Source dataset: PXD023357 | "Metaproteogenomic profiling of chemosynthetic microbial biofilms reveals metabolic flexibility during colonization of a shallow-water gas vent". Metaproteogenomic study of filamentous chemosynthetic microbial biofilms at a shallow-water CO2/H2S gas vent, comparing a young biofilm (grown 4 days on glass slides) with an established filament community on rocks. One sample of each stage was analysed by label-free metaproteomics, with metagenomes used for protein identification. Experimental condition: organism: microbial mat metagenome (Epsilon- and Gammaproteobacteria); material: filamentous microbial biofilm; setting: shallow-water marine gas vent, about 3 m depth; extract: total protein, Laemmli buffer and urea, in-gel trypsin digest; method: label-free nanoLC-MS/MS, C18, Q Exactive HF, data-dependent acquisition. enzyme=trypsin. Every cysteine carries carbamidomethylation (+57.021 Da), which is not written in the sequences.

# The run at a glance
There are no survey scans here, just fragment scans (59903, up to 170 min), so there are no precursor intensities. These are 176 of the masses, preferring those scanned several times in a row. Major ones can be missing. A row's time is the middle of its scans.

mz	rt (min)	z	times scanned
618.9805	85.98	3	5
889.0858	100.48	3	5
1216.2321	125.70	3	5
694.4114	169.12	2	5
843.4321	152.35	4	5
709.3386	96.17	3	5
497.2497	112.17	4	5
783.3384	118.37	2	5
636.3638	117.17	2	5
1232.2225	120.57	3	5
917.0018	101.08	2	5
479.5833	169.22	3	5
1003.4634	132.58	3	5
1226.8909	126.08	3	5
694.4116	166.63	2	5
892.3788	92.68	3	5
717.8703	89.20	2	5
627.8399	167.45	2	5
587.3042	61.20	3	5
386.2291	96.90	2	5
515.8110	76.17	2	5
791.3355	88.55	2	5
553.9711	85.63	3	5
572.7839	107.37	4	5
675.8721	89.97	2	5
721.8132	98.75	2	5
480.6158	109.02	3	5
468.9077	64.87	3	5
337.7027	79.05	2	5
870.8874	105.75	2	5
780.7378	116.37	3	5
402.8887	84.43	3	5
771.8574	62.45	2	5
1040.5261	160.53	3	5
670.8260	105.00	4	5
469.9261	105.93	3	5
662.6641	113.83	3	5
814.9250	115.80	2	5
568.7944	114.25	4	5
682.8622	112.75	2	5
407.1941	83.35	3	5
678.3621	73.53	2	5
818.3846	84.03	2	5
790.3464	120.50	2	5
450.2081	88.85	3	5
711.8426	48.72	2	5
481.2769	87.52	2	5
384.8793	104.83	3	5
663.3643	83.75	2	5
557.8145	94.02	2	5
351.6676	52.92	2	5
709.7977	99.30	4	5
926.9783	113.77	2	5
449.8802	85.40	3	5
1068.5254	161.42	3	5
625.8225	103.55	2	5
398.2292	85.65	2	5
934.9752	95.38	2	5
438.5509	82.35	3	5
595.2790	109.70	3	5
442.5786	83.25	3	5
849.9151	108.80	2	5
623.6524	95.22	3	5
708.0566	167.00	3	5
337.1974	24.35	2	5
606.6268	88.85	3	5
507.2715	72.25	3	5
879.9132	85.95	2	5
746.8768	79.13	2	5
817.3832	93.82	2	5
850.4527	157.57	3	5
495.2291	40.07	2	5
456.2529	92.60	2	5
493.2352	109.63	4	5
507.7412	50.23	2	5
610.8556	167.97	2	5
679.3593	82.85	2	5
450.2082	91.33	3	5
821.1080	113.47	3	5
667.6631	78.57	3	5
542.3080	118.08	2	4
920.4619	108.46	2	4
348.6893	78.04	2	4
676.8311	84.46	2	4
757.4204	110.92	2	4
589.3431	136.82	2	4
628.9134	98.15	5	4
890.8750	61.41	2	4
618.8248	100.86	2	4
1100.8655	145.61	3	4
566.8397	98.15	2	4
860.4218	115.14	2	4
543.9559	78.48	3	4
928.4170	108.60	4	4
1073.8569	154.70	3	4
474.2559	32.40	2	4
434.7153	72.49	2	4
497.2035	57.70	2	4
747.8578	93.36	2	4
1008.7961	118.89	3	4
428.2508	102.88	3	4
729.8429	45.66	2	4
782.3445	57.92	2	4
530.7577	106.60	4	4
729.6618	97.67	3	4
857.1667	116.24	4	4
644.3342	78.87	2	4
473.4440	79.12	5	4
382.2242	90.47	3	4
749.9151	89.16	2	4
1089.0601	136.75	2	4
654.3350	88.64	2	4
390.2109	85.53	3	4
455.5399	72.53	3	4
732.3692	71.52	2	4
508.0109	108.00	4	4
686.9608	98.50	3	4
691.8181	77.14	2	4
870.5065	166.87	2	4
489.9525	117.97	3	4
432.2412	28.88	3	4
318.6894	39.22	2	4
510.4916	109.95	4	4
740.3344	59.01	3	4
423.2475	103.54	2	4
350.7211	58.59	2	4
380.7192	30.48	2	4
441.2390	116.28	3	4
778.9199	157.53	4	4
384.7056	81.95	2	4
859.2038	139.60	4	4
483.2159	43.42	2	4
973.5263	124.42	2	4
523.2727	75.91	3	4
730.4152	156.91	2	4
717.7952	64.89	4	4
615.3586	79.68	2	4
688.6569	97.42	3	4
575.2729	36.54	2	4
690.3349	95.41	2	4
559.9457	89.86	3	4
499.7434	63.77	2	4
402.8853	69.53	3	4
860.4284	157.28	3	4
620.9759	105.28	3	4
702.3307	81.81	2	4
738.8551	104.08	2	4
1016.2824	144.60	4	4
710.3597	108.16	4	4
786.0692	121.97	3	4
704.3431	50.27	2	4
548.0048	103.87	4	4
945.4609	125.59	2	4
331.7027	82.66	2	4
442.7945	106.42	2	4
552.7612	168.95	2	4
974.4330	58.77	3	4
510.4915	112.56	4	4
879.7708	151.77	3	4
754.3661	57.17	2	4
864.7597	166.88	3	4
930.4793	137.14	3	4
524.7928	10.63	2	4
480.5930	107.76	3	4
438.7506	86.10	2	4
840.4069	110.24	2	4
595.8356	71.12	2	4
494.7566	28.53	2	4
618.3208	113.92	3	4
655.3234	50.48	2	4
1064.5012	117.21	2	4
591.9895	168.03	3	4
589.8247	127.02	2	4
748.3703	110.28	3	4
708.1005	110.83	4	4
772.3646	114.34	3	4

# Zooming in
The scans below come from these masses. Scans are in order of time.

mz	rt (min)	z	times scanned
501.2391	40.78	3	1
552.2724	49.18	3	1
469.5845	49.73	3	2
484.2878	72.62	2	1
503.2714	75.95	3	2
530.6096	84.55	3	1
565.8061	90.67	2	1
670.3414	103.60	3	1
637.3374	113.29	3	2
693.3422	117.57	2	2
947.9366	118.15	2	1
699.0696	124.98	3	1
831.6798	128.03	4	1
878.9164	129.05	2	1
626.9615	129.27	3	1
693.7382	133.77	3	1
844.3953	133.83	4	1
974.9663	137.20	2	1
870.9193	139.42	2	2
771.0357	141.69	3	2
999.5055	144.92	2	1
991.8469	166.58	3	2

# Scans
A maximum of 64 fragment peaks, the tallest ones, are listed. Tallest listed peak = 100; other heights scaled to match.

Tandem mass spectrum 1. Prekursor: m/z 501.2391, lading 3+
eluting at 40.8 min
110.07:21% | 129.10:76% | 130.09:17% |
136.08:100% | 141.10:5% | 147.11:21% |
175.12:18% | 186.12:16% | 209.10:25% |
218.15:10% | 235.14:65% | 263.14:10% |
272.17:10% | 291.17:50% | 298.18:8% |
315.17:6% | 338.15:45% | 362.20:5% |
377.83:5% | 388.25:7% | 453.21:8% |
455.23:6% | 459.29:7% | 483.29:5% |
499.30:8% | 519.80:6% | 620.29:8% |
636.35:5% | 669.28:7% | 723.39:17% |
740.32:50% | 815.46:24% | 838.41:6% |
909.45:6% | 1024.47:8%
Ranked matches:
* VYTNDADSHINPR [confident, 99%]
Peak labels: imm. Y 136.08 | a2 235.14 | imm. H 110.07 | y1 175.12 | y6 723.39 | y2 272.17 | b2 263.14 | internal-DSHI 453.21 | y9 1024.47 | y4 499.30 | y11 2+ 620.29 | y7 838.41 | y8 2+ 455.23 | y8 909.45 | y5 636.35 | y6 2+ 362.20

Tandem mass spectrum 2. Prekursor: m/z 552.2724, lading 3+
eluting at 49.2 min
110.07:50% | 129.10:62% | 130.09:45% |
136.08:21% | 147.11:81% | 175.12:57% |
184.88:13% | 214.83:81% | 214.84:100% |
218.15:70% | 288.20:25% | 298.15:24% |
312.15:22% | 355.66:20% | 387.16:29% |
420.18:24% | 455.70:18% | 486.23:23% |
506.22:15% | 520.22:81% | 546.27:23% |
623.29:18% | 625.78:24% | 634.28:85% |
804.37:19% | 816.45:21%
Ranked matches:
* DRDVHSEAELDAVAK [confident, 99%]
Peak labels: b11 2+ 634.28 | y1 147.11 | b9 2+ 520.22 | y2 218.15 | y1-H2O 129.10 | imm. H 110.07 | y1-NH3 130.09 | b3 387.16 | b7 2+ 420.18 | b4 486.23 | precursor-H2O 3+ 546.27 | b5 2+ 312.15 | y8 816.45 | b6 2+ 355.66 | b8 2+ 455.70 | b5 623.29

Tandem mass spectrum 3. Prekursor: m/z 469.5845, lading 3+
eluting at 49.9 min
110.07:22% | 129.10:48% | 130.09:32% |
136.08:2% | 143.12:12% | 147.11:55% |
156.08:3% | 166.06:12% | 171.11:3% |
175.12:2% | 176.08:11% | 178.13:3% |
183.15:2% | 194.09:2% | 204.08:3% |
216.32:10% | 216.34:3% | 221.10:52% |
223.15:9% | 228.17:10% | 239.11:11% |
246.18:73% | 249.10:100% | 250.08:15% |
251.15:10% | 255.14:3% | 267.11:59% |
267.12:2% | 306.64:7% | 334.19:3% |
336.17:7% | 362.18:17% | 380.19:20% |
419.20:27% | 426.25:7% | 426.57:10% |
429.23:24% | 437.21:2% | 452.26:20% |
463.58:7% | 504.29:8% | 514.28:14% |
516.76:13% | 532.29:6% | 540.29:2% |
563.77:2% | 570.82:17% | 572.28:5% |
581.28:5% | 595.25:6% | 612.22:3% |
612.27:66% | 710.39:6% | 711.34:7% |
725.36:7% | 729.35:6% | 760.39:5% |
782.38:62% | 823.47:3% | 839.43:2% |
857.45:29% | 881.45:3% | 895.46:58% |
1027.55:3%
Ranked matches:
* EHLGLPNREDVK [confident, 99%]
Peak labels: b2-H2O 249.10 | y2 246.18 | internal-PNRED 612.27 | b2 267.11 | y1 147.11 | y1-H2O 129.10 | y1-NH3 130.09 | y7 857.45 | b4-H2O 419.20 | y7 2+ 429.23 | imm. H 110.07 | b3 380.19 | y10 2+ 570.82 | b3-H2O 362.18 | y9 2+ 514.28 | internal-LG-CO 143.12 | a2 239.11 | y2-H2O 228.17 | y11 3+ 426.57 | internal-HL 251.15 | internal-HL-CO 223.15 | internal-PNREDV 711.34 | precursor-H2O 3+ 463.58 | b5-H2O 532.29 | y6 760.39 | b10 2+ 581.28 | b10-H2O 2+ 572.28 | internal-LG 171.11 | y9 1027.55 | b4 437.21 | y7-H2O 839.43

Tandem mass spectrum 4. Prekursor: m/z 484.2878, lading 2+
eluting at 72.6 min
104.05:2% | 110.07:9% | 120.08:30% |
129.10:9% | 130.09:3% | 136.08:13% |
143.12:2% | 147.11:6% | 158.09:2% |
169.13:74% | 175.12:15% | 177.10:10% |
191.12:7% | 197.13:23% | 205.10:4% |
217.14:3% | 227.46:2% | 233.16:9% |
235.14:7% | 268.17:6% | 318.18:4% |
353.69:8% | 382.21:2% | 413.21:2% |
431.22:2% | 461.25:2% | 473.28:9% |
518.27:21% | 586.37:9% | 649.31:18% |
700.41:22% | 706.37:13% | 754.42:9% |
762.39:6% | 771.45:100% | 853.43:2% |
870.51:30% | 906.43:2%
Ranked matches:
* PVANLNALR [confident, 99%]
Peak labels: y7 771.45 | a2 169.13 | y8 870.51 | b2 197.13 | y6 700.41 | y1 175.12 | y5 586.37 | y4 473.28 | y7-NH3 754.42 | b3 268.17 | b4 382.21 | y1-NH3 158.09

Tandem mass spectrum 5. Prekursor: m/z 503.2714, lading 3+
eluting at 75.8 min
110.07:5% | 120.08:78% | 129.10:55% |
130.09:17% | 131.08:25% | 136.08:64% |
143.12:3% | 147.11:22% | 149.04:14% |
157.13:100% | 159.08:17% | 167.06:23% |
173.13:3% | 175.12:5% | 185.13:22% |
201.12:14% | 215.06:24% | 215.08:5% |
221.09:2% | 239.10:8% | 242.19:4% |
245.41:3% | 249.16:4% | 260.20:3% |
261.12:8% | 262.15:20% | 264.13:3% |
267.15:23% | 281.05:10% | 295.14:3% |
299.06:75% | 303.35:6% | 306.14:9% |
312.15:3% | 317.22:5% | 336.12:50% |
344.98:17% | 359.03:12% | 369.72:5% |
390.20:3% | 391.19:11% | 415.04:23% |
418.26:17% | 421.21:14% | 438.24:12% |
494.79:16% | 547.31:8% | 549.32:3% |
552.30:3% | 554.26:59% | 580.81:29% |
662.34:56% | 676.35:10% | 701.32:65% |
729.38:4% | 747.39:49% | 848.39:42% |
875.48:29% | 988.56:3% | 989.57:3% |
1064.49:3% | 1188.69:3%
Ranked matches:
* ALYGEIKAEESGIK [fairly confident, 95%]
Peak labels: a2 157.13 | imm. Y 136.08 | y1-H2O 129.10 | y11 2+ 580.81 | y5 2+ 267.15 | y1 147.11 | b2 185.13 | y1-NH3 130.09 | y3 317.22 | y2-H2O 242.19 | y2 260.20 | y10 2+ 552.30

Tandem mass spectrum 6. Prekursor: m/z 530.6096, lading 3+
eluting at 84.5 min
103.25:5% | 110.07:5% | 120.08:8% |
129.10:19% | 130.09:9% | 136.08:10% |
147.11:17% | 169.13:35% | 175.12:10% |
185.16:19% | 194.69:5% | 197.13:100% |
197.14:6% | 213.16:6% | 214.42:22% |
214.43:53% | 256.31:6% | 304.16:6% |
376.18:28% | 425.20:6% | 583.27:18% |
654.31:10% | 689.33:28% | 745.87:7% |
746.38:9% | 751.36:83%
Ranked matches: unidentified

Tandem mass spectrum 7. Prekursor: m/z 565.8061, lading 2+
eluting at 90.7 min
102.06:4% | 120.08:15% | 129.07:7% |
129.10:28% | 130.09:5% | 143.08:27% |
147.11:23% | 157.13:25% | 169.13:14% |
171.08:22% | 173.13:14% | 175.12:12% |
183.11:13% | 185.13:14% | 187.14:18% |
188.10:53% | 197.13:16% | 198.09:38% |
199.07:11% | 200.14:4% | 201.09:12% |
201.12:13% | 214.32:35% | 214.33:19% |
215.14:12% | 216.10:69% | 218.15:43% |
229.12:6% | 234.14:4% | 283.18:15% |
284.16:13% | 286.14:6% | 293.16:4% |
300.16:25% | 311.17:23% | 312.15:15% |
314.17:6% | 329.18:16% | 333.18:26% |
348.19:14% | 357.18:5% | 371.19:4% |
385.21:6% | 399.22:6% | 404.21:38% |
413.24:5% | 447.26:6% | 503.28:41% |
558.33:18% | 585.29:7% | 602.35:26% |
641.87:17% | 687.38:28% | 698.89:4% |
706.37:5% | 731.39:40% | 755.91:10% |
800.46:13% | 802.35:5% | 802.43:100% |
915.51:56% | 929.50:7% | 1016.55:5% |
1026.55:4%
Ranked matches:
* NTLAEVVADAK [confident, 99%]
Peak labels: y8 802.43 | b2 216.10 | y9 915.51 | a2 188.10 | y2 218.15 | y5 503.28 | y7 731.39 | y4 404.21 | b2-H2O 198.09 | y1-H2O 129.10 | y6 602.35 | y3 333.18 | internal-LA-CO 157.13 | internal-AEV 300.16 | b3-H2O 311.17 | y1 147.11 | internal-TL-CO 187.14 | b3 329.18 | internal-TL-H2O 197.13 | b3-NH3 312.15 | internal-LA 185.13 | y2-NH3 201.12 | internal-TL 215.14 | internal-AE 201.09 | b2-NH3 199.07 | internal-VVAD 385.21 | internal-AEVV 399.22 | internal-VAD 286.14 | internal-LAE 314.17 | internal-EV 229.12 | y1-NH3 130.09 | internal-LAEV 413.24 | internal-VADA 357.18 | imm. E 102.06 | y6-NH3 2+ 293.16 | y2-H2O 200.14

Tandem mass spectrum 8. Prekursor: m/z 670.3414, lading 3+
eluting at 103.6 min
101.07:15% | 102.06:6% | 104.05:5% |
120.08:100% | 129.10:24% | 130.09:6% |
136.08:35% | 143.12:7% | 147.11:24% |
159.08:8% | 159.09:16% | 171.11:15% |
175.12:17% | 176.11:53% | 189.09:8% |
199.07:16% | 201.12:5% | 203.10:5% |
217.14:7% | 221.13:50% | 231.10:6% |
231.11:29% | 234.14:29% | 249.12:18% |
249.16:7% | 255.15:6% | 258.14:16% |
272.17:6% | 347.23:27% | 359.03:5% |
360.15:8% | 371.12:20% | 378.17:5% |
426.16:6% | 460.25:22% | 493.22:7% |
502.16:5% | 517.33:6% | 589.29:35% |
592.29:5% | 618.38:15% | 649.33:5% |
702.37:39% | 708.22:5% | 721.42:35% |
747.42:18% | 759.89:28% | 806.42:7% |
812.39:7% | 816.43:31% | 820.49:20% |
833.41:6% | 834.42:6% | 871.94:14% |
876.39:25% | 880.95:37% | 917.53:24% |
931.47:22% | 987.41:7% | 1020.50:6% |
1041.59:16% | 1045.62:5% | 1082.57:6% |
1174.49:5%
Ranked matches:
* FTELDNEDKGIETGILSK [confident, 99%]
Peak labels: imm. F 120.08 | a2 221.13 | y13 2+ 702.37 | y16 2+ 880.95 | y15 2+ 816.43 | y2 234.14 | b2-H2O 231.11 | y14 2+ 759.89 | y3 347.23 | y1 147.11 | y9 917.53 | y1-H2O 129.10 | y17 2+ 931.47 | b2 249.12 | y7 747.42 | y6 618.38 | internal-GI 171.11 | y16-H2O 2+ 871.94 | internal-TG 159.08 | b3-H2O 360.15 | internal-GI-CO 143.12 | y5 517.33 | internal-TE 231.10 | y1-NH3 130.09 | imm. E 102.06 | internal-LS 201.12 | internal-TE-CO 203.10 | y10 1045.62 | b3 378.17

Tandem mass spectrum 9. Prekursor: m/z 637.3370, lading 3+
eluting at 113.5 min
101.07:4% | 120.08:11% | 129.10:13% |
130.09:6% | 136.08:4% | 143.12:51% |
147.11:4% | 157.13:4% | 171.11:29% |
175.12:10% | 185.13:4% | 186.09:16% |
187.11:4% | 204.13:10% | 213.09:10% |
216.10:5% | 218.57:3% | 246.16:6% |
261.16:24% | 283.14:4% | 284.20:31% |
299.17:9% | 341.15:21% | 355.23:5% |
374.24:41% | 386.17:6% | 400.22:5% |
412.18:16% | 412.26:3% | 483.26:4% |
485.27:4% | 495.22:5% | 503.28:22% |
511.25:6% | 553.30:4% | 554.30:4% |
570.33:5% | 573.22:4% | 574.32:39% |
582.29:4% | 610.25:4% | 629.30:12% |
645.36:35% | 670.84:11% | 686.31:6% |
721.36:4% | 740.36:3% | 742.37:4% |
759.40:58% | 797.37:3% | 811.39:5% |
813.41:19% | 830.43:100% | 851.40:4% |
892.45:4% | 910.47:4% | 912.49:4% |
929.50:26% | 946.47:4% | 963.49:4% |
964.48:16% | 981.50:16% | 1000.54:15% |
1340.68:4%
Ranked matches: unidentified

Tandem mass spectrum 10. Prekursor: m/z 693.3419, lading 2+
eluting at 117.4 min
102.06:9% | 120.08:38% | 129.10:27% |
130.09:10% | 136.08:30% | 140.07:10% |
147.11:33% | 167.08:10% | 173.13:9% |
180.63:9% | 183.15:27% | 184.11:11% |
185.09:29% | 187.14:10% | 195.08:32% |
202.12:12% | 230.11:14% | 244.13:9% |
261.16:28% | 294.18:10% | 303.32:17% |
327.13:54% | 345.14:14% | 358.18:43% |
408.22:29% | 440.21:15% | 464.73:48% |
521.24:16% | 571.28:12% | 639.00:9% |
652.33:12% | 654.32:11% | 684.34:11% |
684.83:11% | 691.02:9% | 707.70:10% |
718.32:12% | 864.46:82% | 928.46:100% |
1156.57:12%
Ranked matches:
* QTDLPIM(+15.99)YFNK [confident, 99%]
Peak labels: y7 928.46 | y7-CH4SO 864.46 | b3-H2O 327.13 | y7 2+ 464.73 | internal-PIM(+15.99) 358.18 | imm. F 120.08 | y1 147.11 | imm. Y 136.08 | y3 408.22 | y2 261.16 | y1-H2O 129.10 | internal-PIM(+15.99)Y 521.24 | b4-H2O 440.21 | b3 345.14 | b2 230.11 | y5 718.32 | a2 202.12 | y9 1156.57 | y4 571.28 | precursor-H2O 2+ 684.34 | precursor-NH3 2+ 684.83 | y5-CH4SO 654.32 | y1-NH3 130.09 | y2-NH3 244.13

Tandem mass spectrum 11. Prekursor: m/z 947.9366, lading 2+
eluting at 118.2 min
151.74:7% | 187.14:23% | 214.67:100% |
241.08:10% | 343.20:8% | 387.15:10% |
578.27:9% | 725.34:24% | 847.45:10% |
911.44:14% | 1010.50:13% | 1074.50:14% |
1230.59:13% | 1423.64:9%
Ranked matches:
* TLQEEGYYSVFGM(+15.99)AGAR [fairly confident, 90%]
Peak labels: y7 725.34 | a2 187.14 | y10 1074.50 | y9 911.44 | y12-CH4SO 1230.59 | y9-CH4SO 847.45 | internal-QEE 387.15 | y6 578.27 | y13 1423.64 | b3 343.20

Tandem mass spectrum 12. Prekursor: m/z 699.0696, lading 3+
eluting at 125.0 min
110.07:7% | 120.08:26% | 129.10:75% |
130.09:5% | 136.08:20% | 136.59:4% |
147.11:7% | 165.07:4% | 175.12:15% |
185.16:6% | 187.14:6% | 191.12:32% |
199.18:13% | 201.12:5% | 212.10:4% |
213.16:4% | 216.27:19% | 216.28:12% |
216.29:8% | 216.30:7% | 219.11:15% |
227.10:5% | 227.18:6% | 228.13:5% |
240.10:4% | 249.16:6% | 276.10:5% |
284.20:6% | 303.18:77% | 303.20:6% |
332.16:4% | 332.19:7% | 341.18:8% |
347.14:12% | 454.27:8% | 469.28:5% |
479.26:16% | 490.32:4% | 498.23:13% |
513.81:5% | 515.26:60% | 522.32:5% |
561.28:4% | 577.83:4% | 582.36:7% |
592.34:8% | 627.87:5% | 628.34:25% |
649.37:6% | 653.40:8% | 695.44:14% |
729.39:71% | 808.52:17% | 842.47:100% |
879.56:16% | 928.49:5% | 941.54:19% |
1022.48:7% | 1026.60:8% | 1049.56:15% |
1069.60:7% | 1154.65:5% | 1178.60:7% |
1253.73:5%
Ranked matches:
* LLKPSGVLAM(+15.99)QVITIPDQR [confident, 99%]
Peak labels: y7 842.47 | y2 303.18 | y6 729.39 | y4 515.26 | y5 628.34 | y8 941.54 | b8 808.52 | b9 879.56 | y1 175.12 | b7 695.44 | a2 199.18 | y4-NH3 498.23 | internal-AM(+15.99)Q 347.14 | b10 1026.60 | internal-PSGV 341.18 | internal-PSGVL 454.27 | y9 1069.60 | internal-VL-CO 185.16 | b2 227.18 | internal-VLA 284.20 | internal-M(+15.99)Q 276.10 | internal-QV 228.13 | b10 2+ 513.81 | b12 1253.73 | b11 1154.65 | b11 2+ 577.83 | internal-VL 213.16 | internal-LAM(+15.99) 332.16

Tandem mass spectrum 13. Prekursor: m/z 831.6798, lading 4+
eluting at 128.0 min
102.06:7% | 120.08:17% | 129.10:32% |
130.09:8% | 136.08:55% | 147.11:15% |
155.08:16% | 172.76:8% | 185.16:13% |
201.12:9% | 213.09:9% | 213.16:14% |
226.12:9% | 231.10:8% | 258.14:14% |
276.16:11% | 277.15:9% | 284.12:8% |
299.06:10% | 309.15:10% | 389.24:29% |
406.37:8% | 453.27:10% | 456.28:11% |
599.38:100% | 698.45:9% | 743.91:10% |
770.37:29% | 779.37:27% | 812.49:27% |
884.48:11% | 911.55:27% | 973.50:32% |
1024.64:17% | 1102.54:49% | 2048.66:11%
Ranked matches:
* VLKKDDIVIYESTVYPGATEEDCVPILEK [fairly confident, 90%]
Peak labels: y5 599.38 | imm. Y 136.08 | y9 1102.54 | y8 973.50 | y1-H2O 129.10 | y3 389.24 | y14-H2O 2+ 770.37 | b8 911.55 | b7 812.49 | y14 2+ 779.37 | b9 1024.64 | internal-PG 155.08 | y1 147.11 | y2-H2O 258.14 | b2 213.16 | a2 185.16 | b8 2+ 456.28 | y2 276.16 | b13-H2O 2+ 743.91 | internal-PILE 453.27 | y6 698.45 | internal-PGA 226.12 | internal-IY 277.15 | internal-TV 201.12 | internal-TE-H2O 213.09 | y1-NH3 130.09 | internal-TE 231.10 | imm. E 102.06

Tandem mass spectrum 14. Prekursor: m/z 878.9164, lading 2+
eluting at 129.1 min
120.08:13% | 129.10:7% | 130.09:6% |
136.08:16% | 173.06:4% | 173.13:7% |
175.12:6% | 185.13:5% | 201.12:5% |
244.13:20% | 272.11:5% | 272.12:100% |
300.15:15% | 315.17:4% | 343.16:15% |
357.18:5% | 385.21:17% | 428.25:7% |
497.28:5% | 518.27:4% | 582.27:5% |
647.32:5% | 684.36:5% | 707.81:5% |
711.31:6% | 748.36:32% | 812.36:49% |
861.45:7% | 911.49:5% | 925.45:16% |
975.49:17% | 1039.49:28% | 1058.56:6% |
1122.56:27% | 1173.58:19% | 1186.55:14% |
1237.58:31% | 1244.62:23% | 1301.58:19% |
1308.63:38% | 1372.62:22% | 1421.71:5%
Ranked matches:
* DGVIADFNITEM(+15.99)M(+15.99)IR [confident, 99%]
Peak labels: b3 272.12 | y6 812.36 | y11-CH4SO 1308.63 | y6-CH4SO 748.36 | y10-CH4SO 1237.58 | y8 1039.49 | y9-CH4SO 1122.56 | y11 1372.62 | a3 244.13 | y10 1301.58 | b4 385.21 | y8-CH4SO 975.49 | y7 925.45 | internal-IAD 300.15 | y9 1186.55 | imm. F 120.08 | y7-CH4SO 861.45 | y5 711.31 | y1 175.12 | y5-CH4SO 647.32 | y12-CH4SO 1421.71 | internal-IA 185.13 | y4 582.27 | y4-CH4SO 518.27 | b2 173.06

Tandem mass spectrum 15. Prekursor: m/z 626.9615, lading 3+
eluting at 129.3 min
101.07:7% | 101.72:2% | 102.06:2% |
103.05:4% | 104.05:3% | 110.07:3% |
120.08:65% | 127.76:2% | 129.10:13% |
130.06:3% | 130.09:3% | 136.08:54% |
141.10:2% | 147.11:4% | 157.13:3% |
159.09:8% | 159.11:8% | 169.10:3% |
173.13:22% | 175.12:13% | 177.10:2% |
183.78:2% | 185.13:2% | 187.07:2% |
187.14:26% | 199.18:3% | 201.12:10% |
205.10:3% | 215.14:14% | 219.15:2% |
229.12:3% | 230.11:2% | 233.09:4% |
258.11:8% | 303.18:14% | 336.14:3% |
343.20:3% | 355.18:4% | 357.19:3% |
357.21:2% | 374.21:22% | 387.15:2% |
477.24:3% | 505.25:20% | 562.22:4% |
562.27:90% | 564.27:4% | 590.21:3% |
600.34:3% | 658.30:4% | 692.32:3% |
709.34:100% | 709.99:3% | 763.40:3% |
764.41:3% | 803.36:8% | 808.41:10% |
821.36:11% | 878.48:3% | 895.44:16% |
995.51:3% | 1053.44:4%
Compared with scan 11, the neutral mass is about 16.00 Da lighter. Shared peaks include that scan's b3. Moved by the same mass: scan 11's y6 to 562.27, y7 to 709.34, y9 to 895.44.
Ranked matches:
* TLQEEGYYSVFGMAGAR [confident, 99%]
Peak labels: y7 709.34 | y6 562.27 | imm. F 120.08 | imm. Y 136.08 | a2 187.14 | y4 374.21 | y5 505.25 | y9 895.44 | y3 303.18 | b2 215.14 | y1 175.12 | b7 821.36 | y8 808.41 | internal-QE 258.11 | b7-H2O 803.36 | imm. Q 101.07 | b9-H2O 1053.44 | y7 2+ 355.18 | b6 658.30 | y4-NH3 357.19 | b3 343.20 | internal-FGM 336.14 | imm. M 104.05 | internal-FG 205.10 | imm. E 102.06 | internal-QE-CO 230.11 | internal-QEE 387.15 | internal-FG-CO 177.10 | internal-EG 187.07

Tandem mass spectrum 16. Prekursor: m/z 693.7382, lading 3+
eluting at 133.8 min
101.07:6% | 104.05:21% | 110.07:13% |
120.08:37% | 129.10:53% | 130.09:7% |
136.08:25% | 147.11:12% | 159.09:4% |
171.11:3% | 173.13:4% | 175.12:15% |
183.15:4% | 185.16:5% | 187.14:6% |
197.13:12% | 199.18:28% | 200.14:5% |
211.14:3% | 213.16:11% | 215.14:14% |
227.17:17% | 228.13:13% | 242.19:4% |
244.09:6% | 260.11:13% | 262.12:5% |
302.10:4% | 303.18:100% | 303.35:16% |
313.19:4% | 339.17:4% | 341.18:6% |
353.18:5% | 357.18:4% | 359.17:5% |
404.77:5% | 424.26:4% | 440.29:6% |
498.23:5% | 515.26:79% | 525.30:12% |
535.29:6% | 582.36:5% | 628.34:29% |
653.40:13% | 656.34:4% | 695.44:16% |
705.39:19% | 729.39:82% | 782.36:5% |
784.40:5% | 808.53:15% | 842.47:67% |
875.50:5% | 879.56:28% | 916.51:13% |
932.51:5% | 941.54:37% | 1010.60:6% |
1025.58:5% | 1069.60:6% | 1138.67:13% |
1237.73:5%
Compared with scan 12, the neutral mass is about 15.99 Da lighter. Shared peaks include scan 12's y1, y2, y4, y5, y6, y7, y8 and y9. Moved by the same mass: that scan's b10 to 1010.60, b11 to 1138.67, b12 to 1237.73.
Ranked matches:
* LLKPSGVLAMQVITIPDQR [confident, 99%]
Peak labels: y2 303.18 | y6 729.39 | y4 515.26 | y7 842.47 | y8 941.54 | y5 628.34 | b9 879.56 | a2 199.18 | imm. M 104.05 | b2 227.17 | b7 695.44 | y1 175.12 | b8 808.53 | internal-IT 215.14 | internal-MQ 260.11 | internal-QV 228.13 | b11 1138.67 | internal-IT-H2O 197.13 | internal-PSGVLA 525.30 | internal-VL 213.16 | y9 1069.60 | internal-DQ 244.09 | internal-IT-CO 187.14 | internal-PSGV 341.18 | imm. Q 101.07 | b10 1010.60 | b9 2+ 440.29 | y4-NH3 498.23 | b12 1237.73 | internal-QV-CO 200.14 | internal-VL-CO 185.16 | internal-MQV 359.17 | b8 2+ 404.77 | internal-KPS 313.19 | internal-LK 242.19 | internal-IP-CO 183.15 | internal-IP 211.14

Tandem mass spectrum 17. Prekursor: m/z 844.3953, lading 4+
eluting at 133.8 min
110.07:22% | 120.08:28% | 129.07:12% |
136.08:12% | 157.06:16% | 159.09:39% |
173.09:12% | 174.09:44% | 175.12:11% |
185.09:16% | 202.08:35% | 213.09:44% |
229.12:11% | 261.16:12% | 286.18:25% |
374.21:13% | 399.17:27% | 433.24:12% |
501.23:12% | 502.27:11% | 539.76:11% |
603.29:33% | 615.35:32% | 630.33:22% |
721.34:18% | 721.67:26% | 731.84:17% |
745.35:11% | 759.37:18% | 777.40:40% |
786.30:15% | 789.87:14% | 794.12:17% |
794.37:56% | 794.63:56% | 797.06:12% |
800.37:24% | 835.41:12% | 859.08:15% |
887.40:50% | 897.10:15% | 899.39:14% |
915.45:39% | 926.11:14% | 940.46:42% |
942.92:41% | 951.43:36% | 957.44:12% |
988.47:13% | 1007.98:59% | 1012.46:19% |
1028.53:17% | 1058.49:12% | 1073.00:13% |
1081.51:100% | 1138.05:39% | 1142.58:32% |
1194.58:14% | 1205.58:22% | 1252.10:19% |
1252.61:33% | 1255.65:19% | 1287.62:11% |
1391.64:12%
Ranked matches:
* NSPDWSNADLIFLQSSHAADAGHYFQQAAGR [confident, 99%]
Peak labels: y20 2+ 1081.51 | y19 2+ 1007.98 | y29 4+ 13C2 794.63 | y29 4+ 13C 794.37 | y17 2+ 887.40 | internal-PD 213.09 | a2 174.09 | y8 940.46 | y18-NH3 2+ 942.92 | y7 777.40 | y21 2+ 1138.05 | imm. W 159.09 | y18 2+ 951.43 | b2 202.08 | y11 2+ 603.29 | y23 2+ 13C 1252.61 | imm. F 120.08 | internal-PDW 399.17 | y20 3+ 13C 721.67 | y15 2+ 800.37 | imm. H 110.07 | y6 630.33 | y11 1205.58 | y23 2+ 1252.10 | y20 3+ 721.34 | y29 4+ 794.12 | y14 2+ 731.84 | internal-SP 185.09 | y22 2+ 1194.58 | y4 374.21 | y20-NH3 2+ 1073.00 | y29 3+ 1058.49 | internal-AG 129.07 | internal-IF 261.16 | y13 1391.64 | imm. Y 136.08 | y1 175.12 | internal-DL 229.12 | y24 2+ 1287.62 | y5 502.27

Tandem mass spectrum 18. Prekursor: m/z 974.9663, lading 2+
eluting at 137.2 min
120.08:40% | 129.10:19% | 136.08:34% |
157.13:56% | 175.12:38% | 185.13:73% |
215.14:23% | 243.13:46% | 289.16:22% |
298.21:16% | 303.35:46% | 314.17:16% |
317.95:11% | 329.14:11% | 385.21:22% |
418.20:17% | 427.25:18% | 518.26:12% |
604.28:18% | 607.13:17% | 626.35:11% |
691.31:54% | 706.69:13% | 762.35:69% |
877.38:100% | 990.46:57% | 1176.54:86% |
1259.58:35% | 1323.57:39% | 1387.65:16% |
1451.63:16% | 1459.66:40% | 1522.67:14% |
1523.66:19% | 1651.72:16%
Ranked matches:
* AIIEAQM(+15.99)WLDASWENR [confident, 99%]
Peak labels: y7 877.38 | y9 1176.54 | b2 185.13 | y6 762.35 | y8 990.46 | a2 157.13 | y5 691.31 | internal-IE 243.13 | y10 1323.57 | y1 175.12 | y10-CH4SO 1259.58 | internal-IE-CO 215.14 | y2 289.16 | y12 13C 1523.66 | y4 604.28 | b4 427.25 | y3 418.20 | b3 298.21 | internal-IEA 314.17 | y13 1651.72 | y11 1451.63 | y12 1522.67 | internal-EAQ 329.14 | b6 626.35

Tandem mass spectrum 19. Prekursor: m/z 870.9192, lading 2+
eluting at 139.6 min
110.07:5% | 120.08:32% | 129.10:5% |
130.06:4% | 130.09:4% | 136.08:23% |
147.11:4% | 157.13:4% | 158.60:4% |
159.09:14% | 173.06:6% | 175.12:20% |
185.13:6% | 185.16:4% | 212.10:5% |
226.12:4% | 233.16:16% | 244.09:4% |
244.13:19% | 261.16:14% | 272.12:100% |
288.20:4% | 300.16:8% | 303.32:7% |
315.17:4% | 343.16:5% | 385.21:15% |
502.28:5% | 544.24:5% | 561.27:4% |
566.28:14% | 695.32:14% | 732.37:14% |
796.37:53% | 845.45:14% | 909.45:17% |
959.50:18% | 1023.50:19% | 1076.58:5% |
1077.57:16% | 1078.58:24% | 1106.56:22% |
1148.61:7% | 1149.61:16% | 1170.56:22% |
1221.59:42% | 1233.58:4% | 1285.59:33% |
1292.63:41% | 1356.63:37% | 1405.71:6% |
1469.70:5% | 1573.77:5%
Compared with scan 14, this peptide measures about 15.99 Da lighter. The peaks in common include that scan's b2, b3, b4 and y1. Shifted by that mass: that scan's y4 to 566.28, y5 to 695.32, y6 to 796.37, y7 to 909.45, y8 to 1023.50.
Ranked matches:
* DGVIADFNITEMM(+15.99)IR [tentative, 55%]
* DGVIADFNITEM(+15.99)MIR [tentative, 40%]
Positional isomers that this scan does not fully resolve.
Peak labels, assuming the first: b3 272.12 | y6 796.37 | y10-CH4SO 1221.59 | y11-CH4SO 1292.63 | y11 1356.63 | y10 1285.59 | imm. F 120.08 | y9-CH4SO 1106.56 | y9 1170.56 | y1 175.12 | a3 244.13 | y8 1023.50 | y8-CH4SO 959.50 | y7 909.45 | b4 385.21 | y6-CH4SO 732.37 | y7-CH4SO 845.45 | y5 695.32 | y4 566.28 | internal-IAD 300.16 | b2 173.06 | y12-CH4SO 1405.71 | internal-IA 185.13 | y4-CH4SO 502.28 | y12 1469.70 | y2 288.20 | internal-IA-CO 157.13

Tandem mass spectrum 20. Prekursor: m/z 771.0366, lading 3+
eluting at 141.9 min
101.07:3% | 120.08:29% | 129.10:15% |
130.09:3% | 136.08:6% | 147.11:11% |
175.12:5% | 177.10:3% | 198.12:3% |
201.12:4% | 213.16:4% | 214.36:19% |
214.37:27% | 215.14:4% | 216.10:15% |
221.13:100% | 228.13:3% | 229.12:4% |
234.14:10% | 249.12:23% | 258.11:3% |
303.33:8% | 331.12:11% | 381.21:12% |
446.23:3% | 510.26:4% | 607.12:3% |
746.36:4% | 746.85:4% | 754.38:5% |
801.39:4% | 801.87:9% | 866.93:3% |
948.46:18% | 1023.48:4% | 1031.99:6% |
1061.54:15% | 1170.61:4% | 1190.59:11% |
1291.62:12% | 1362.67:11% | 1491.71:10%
Ranked matches:
* TFNTDLQEATELGHMLEFSK [confident, 99%]
Peak labels: a2 221.13 | imm. F 120.08 | b2 249.12 | y8 948.46 | internal-NT 216.10 | y1-H2O 129.10 | y9 1061.54 | y11 1291.62 | y3 381.21 | y10 1190.59 | y12 1362.67 | y1 147.11 | internal-NTD 331.12 | y13 1491.71 | y2 234.14 | y14-NH3 2+ 801.87 | y18 2+ 1031.99 | y6 754.38 | y4 510.26 | y18-NH3 2+ 1023.48 | y14-H2O 2+ 801.39 | y13 2+ 746.36 | internal-DL-CO 201.12 | internal-DL 229.12 | y15 2+ 866.93 | internal-QE 258.11 | y1-NH3 130.09 | y7 2+ 446.23 | imm. Q 101.07

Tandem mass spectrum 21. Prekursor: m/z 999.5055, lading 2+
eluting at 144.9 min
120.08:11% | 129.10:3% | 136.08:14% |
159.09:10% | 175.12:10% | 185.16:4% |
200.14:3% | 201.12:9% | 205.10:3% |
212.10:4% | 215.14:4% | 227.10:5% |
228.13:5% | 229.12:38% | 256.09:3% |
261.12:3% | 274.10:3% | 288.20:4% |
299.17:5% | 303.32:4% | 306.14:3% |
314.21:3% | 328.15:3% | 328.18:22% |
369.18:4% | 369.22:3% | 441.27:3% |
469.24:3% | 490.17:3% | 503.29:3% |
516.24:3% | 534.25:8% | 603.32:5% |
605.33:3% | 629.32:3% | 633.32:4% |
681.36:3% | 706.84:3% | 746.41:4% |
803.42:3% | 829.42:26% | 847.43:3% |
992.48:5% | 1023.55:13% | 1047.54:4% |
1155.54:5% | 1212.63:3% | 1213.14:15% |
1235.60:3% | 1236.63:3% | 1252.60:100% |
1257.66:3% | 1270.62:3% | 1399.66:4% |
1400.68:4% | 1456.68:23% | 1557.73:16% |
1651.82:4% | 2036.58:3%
Ranked matches:
* VEVITGFPYYPEWEIR [confident, 99%]
Peak labels: y9 1252.60 | b2 229.12 | y6 829.42 | y11 1456.68 | b3 328.18 | y12 1557.73 | imm. Y 136.08 | imm. F 120.08 | y1 175.12 | imm. W 159.09 | a2 201.12 | y4 603.32 | y7 992.48 | y8 1155.54 | internal-PE 227.10 | internal-IT 215.14 | y10 13C 1400.68 | b7 746.41 | y2 288.20 | y10 1399.66 | internal-VIT 314.21 | internal-PY 261.12 | internal-TGF 306.14 | b4 441.27 | internal-GF 205.10

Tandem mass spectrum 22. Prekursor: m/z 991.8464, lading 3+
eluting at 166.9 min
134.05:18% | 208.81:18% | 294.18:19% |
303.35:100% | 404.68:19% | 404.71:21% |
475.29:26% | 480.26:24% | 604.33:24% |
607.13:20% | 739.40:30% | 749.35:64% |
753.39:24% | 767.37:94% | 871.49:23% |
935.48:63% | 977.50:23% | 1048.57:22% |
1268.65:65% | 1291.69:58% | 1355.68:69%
Ranked matches: unknown

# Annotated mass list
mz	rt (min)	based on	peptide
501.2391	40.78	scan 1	VYTNDADSHINPR
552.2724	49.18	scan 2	DRDVHSEAELDAVAK
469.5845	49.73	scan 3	EHLGLPNREDVK
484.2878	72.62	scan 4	PVANLNALR
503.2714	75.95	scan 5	ALYGEIKAEESGIK
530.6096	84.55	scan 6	no label
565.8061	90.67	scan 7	NTLAEVVADAK
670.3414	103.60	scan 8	FTELDNEDKGIETGILSK
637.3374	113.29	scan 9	no label
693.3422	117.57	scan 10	QTDLPIM(+15.99)YFNK
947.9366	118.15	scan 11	TLQEEGYYSVFGM(+15.99)AGAR
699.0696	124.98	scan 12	LLKPSGVLAM(+15.99)QVITIPDQR
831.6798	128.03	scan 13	VLKKDDIVIYESTVYPGATEEDCVPILEK
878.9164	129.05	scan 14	DGVIADFNITEM(+15.99)M(+15.99)IR
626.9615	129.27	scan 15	TLQEEGYYSVFGMAGAR
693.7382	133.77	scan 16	LLKPSGVLAMQVITIPDQR
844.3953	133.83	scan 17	NSPDWSNADLIFLQSSHAADAGHYFQQAAGR
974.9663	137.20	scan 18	AIIEAQM(+15.99)WLDASWENR
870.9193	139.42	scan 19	DGVIADFNITEMM(+15.99)IR (site uncertain)
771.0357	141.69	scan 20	TFNTDLQEATELGHMLEFSK
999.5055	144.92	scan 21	VEVITGFPYYPEWEIR
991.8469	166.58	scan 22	no label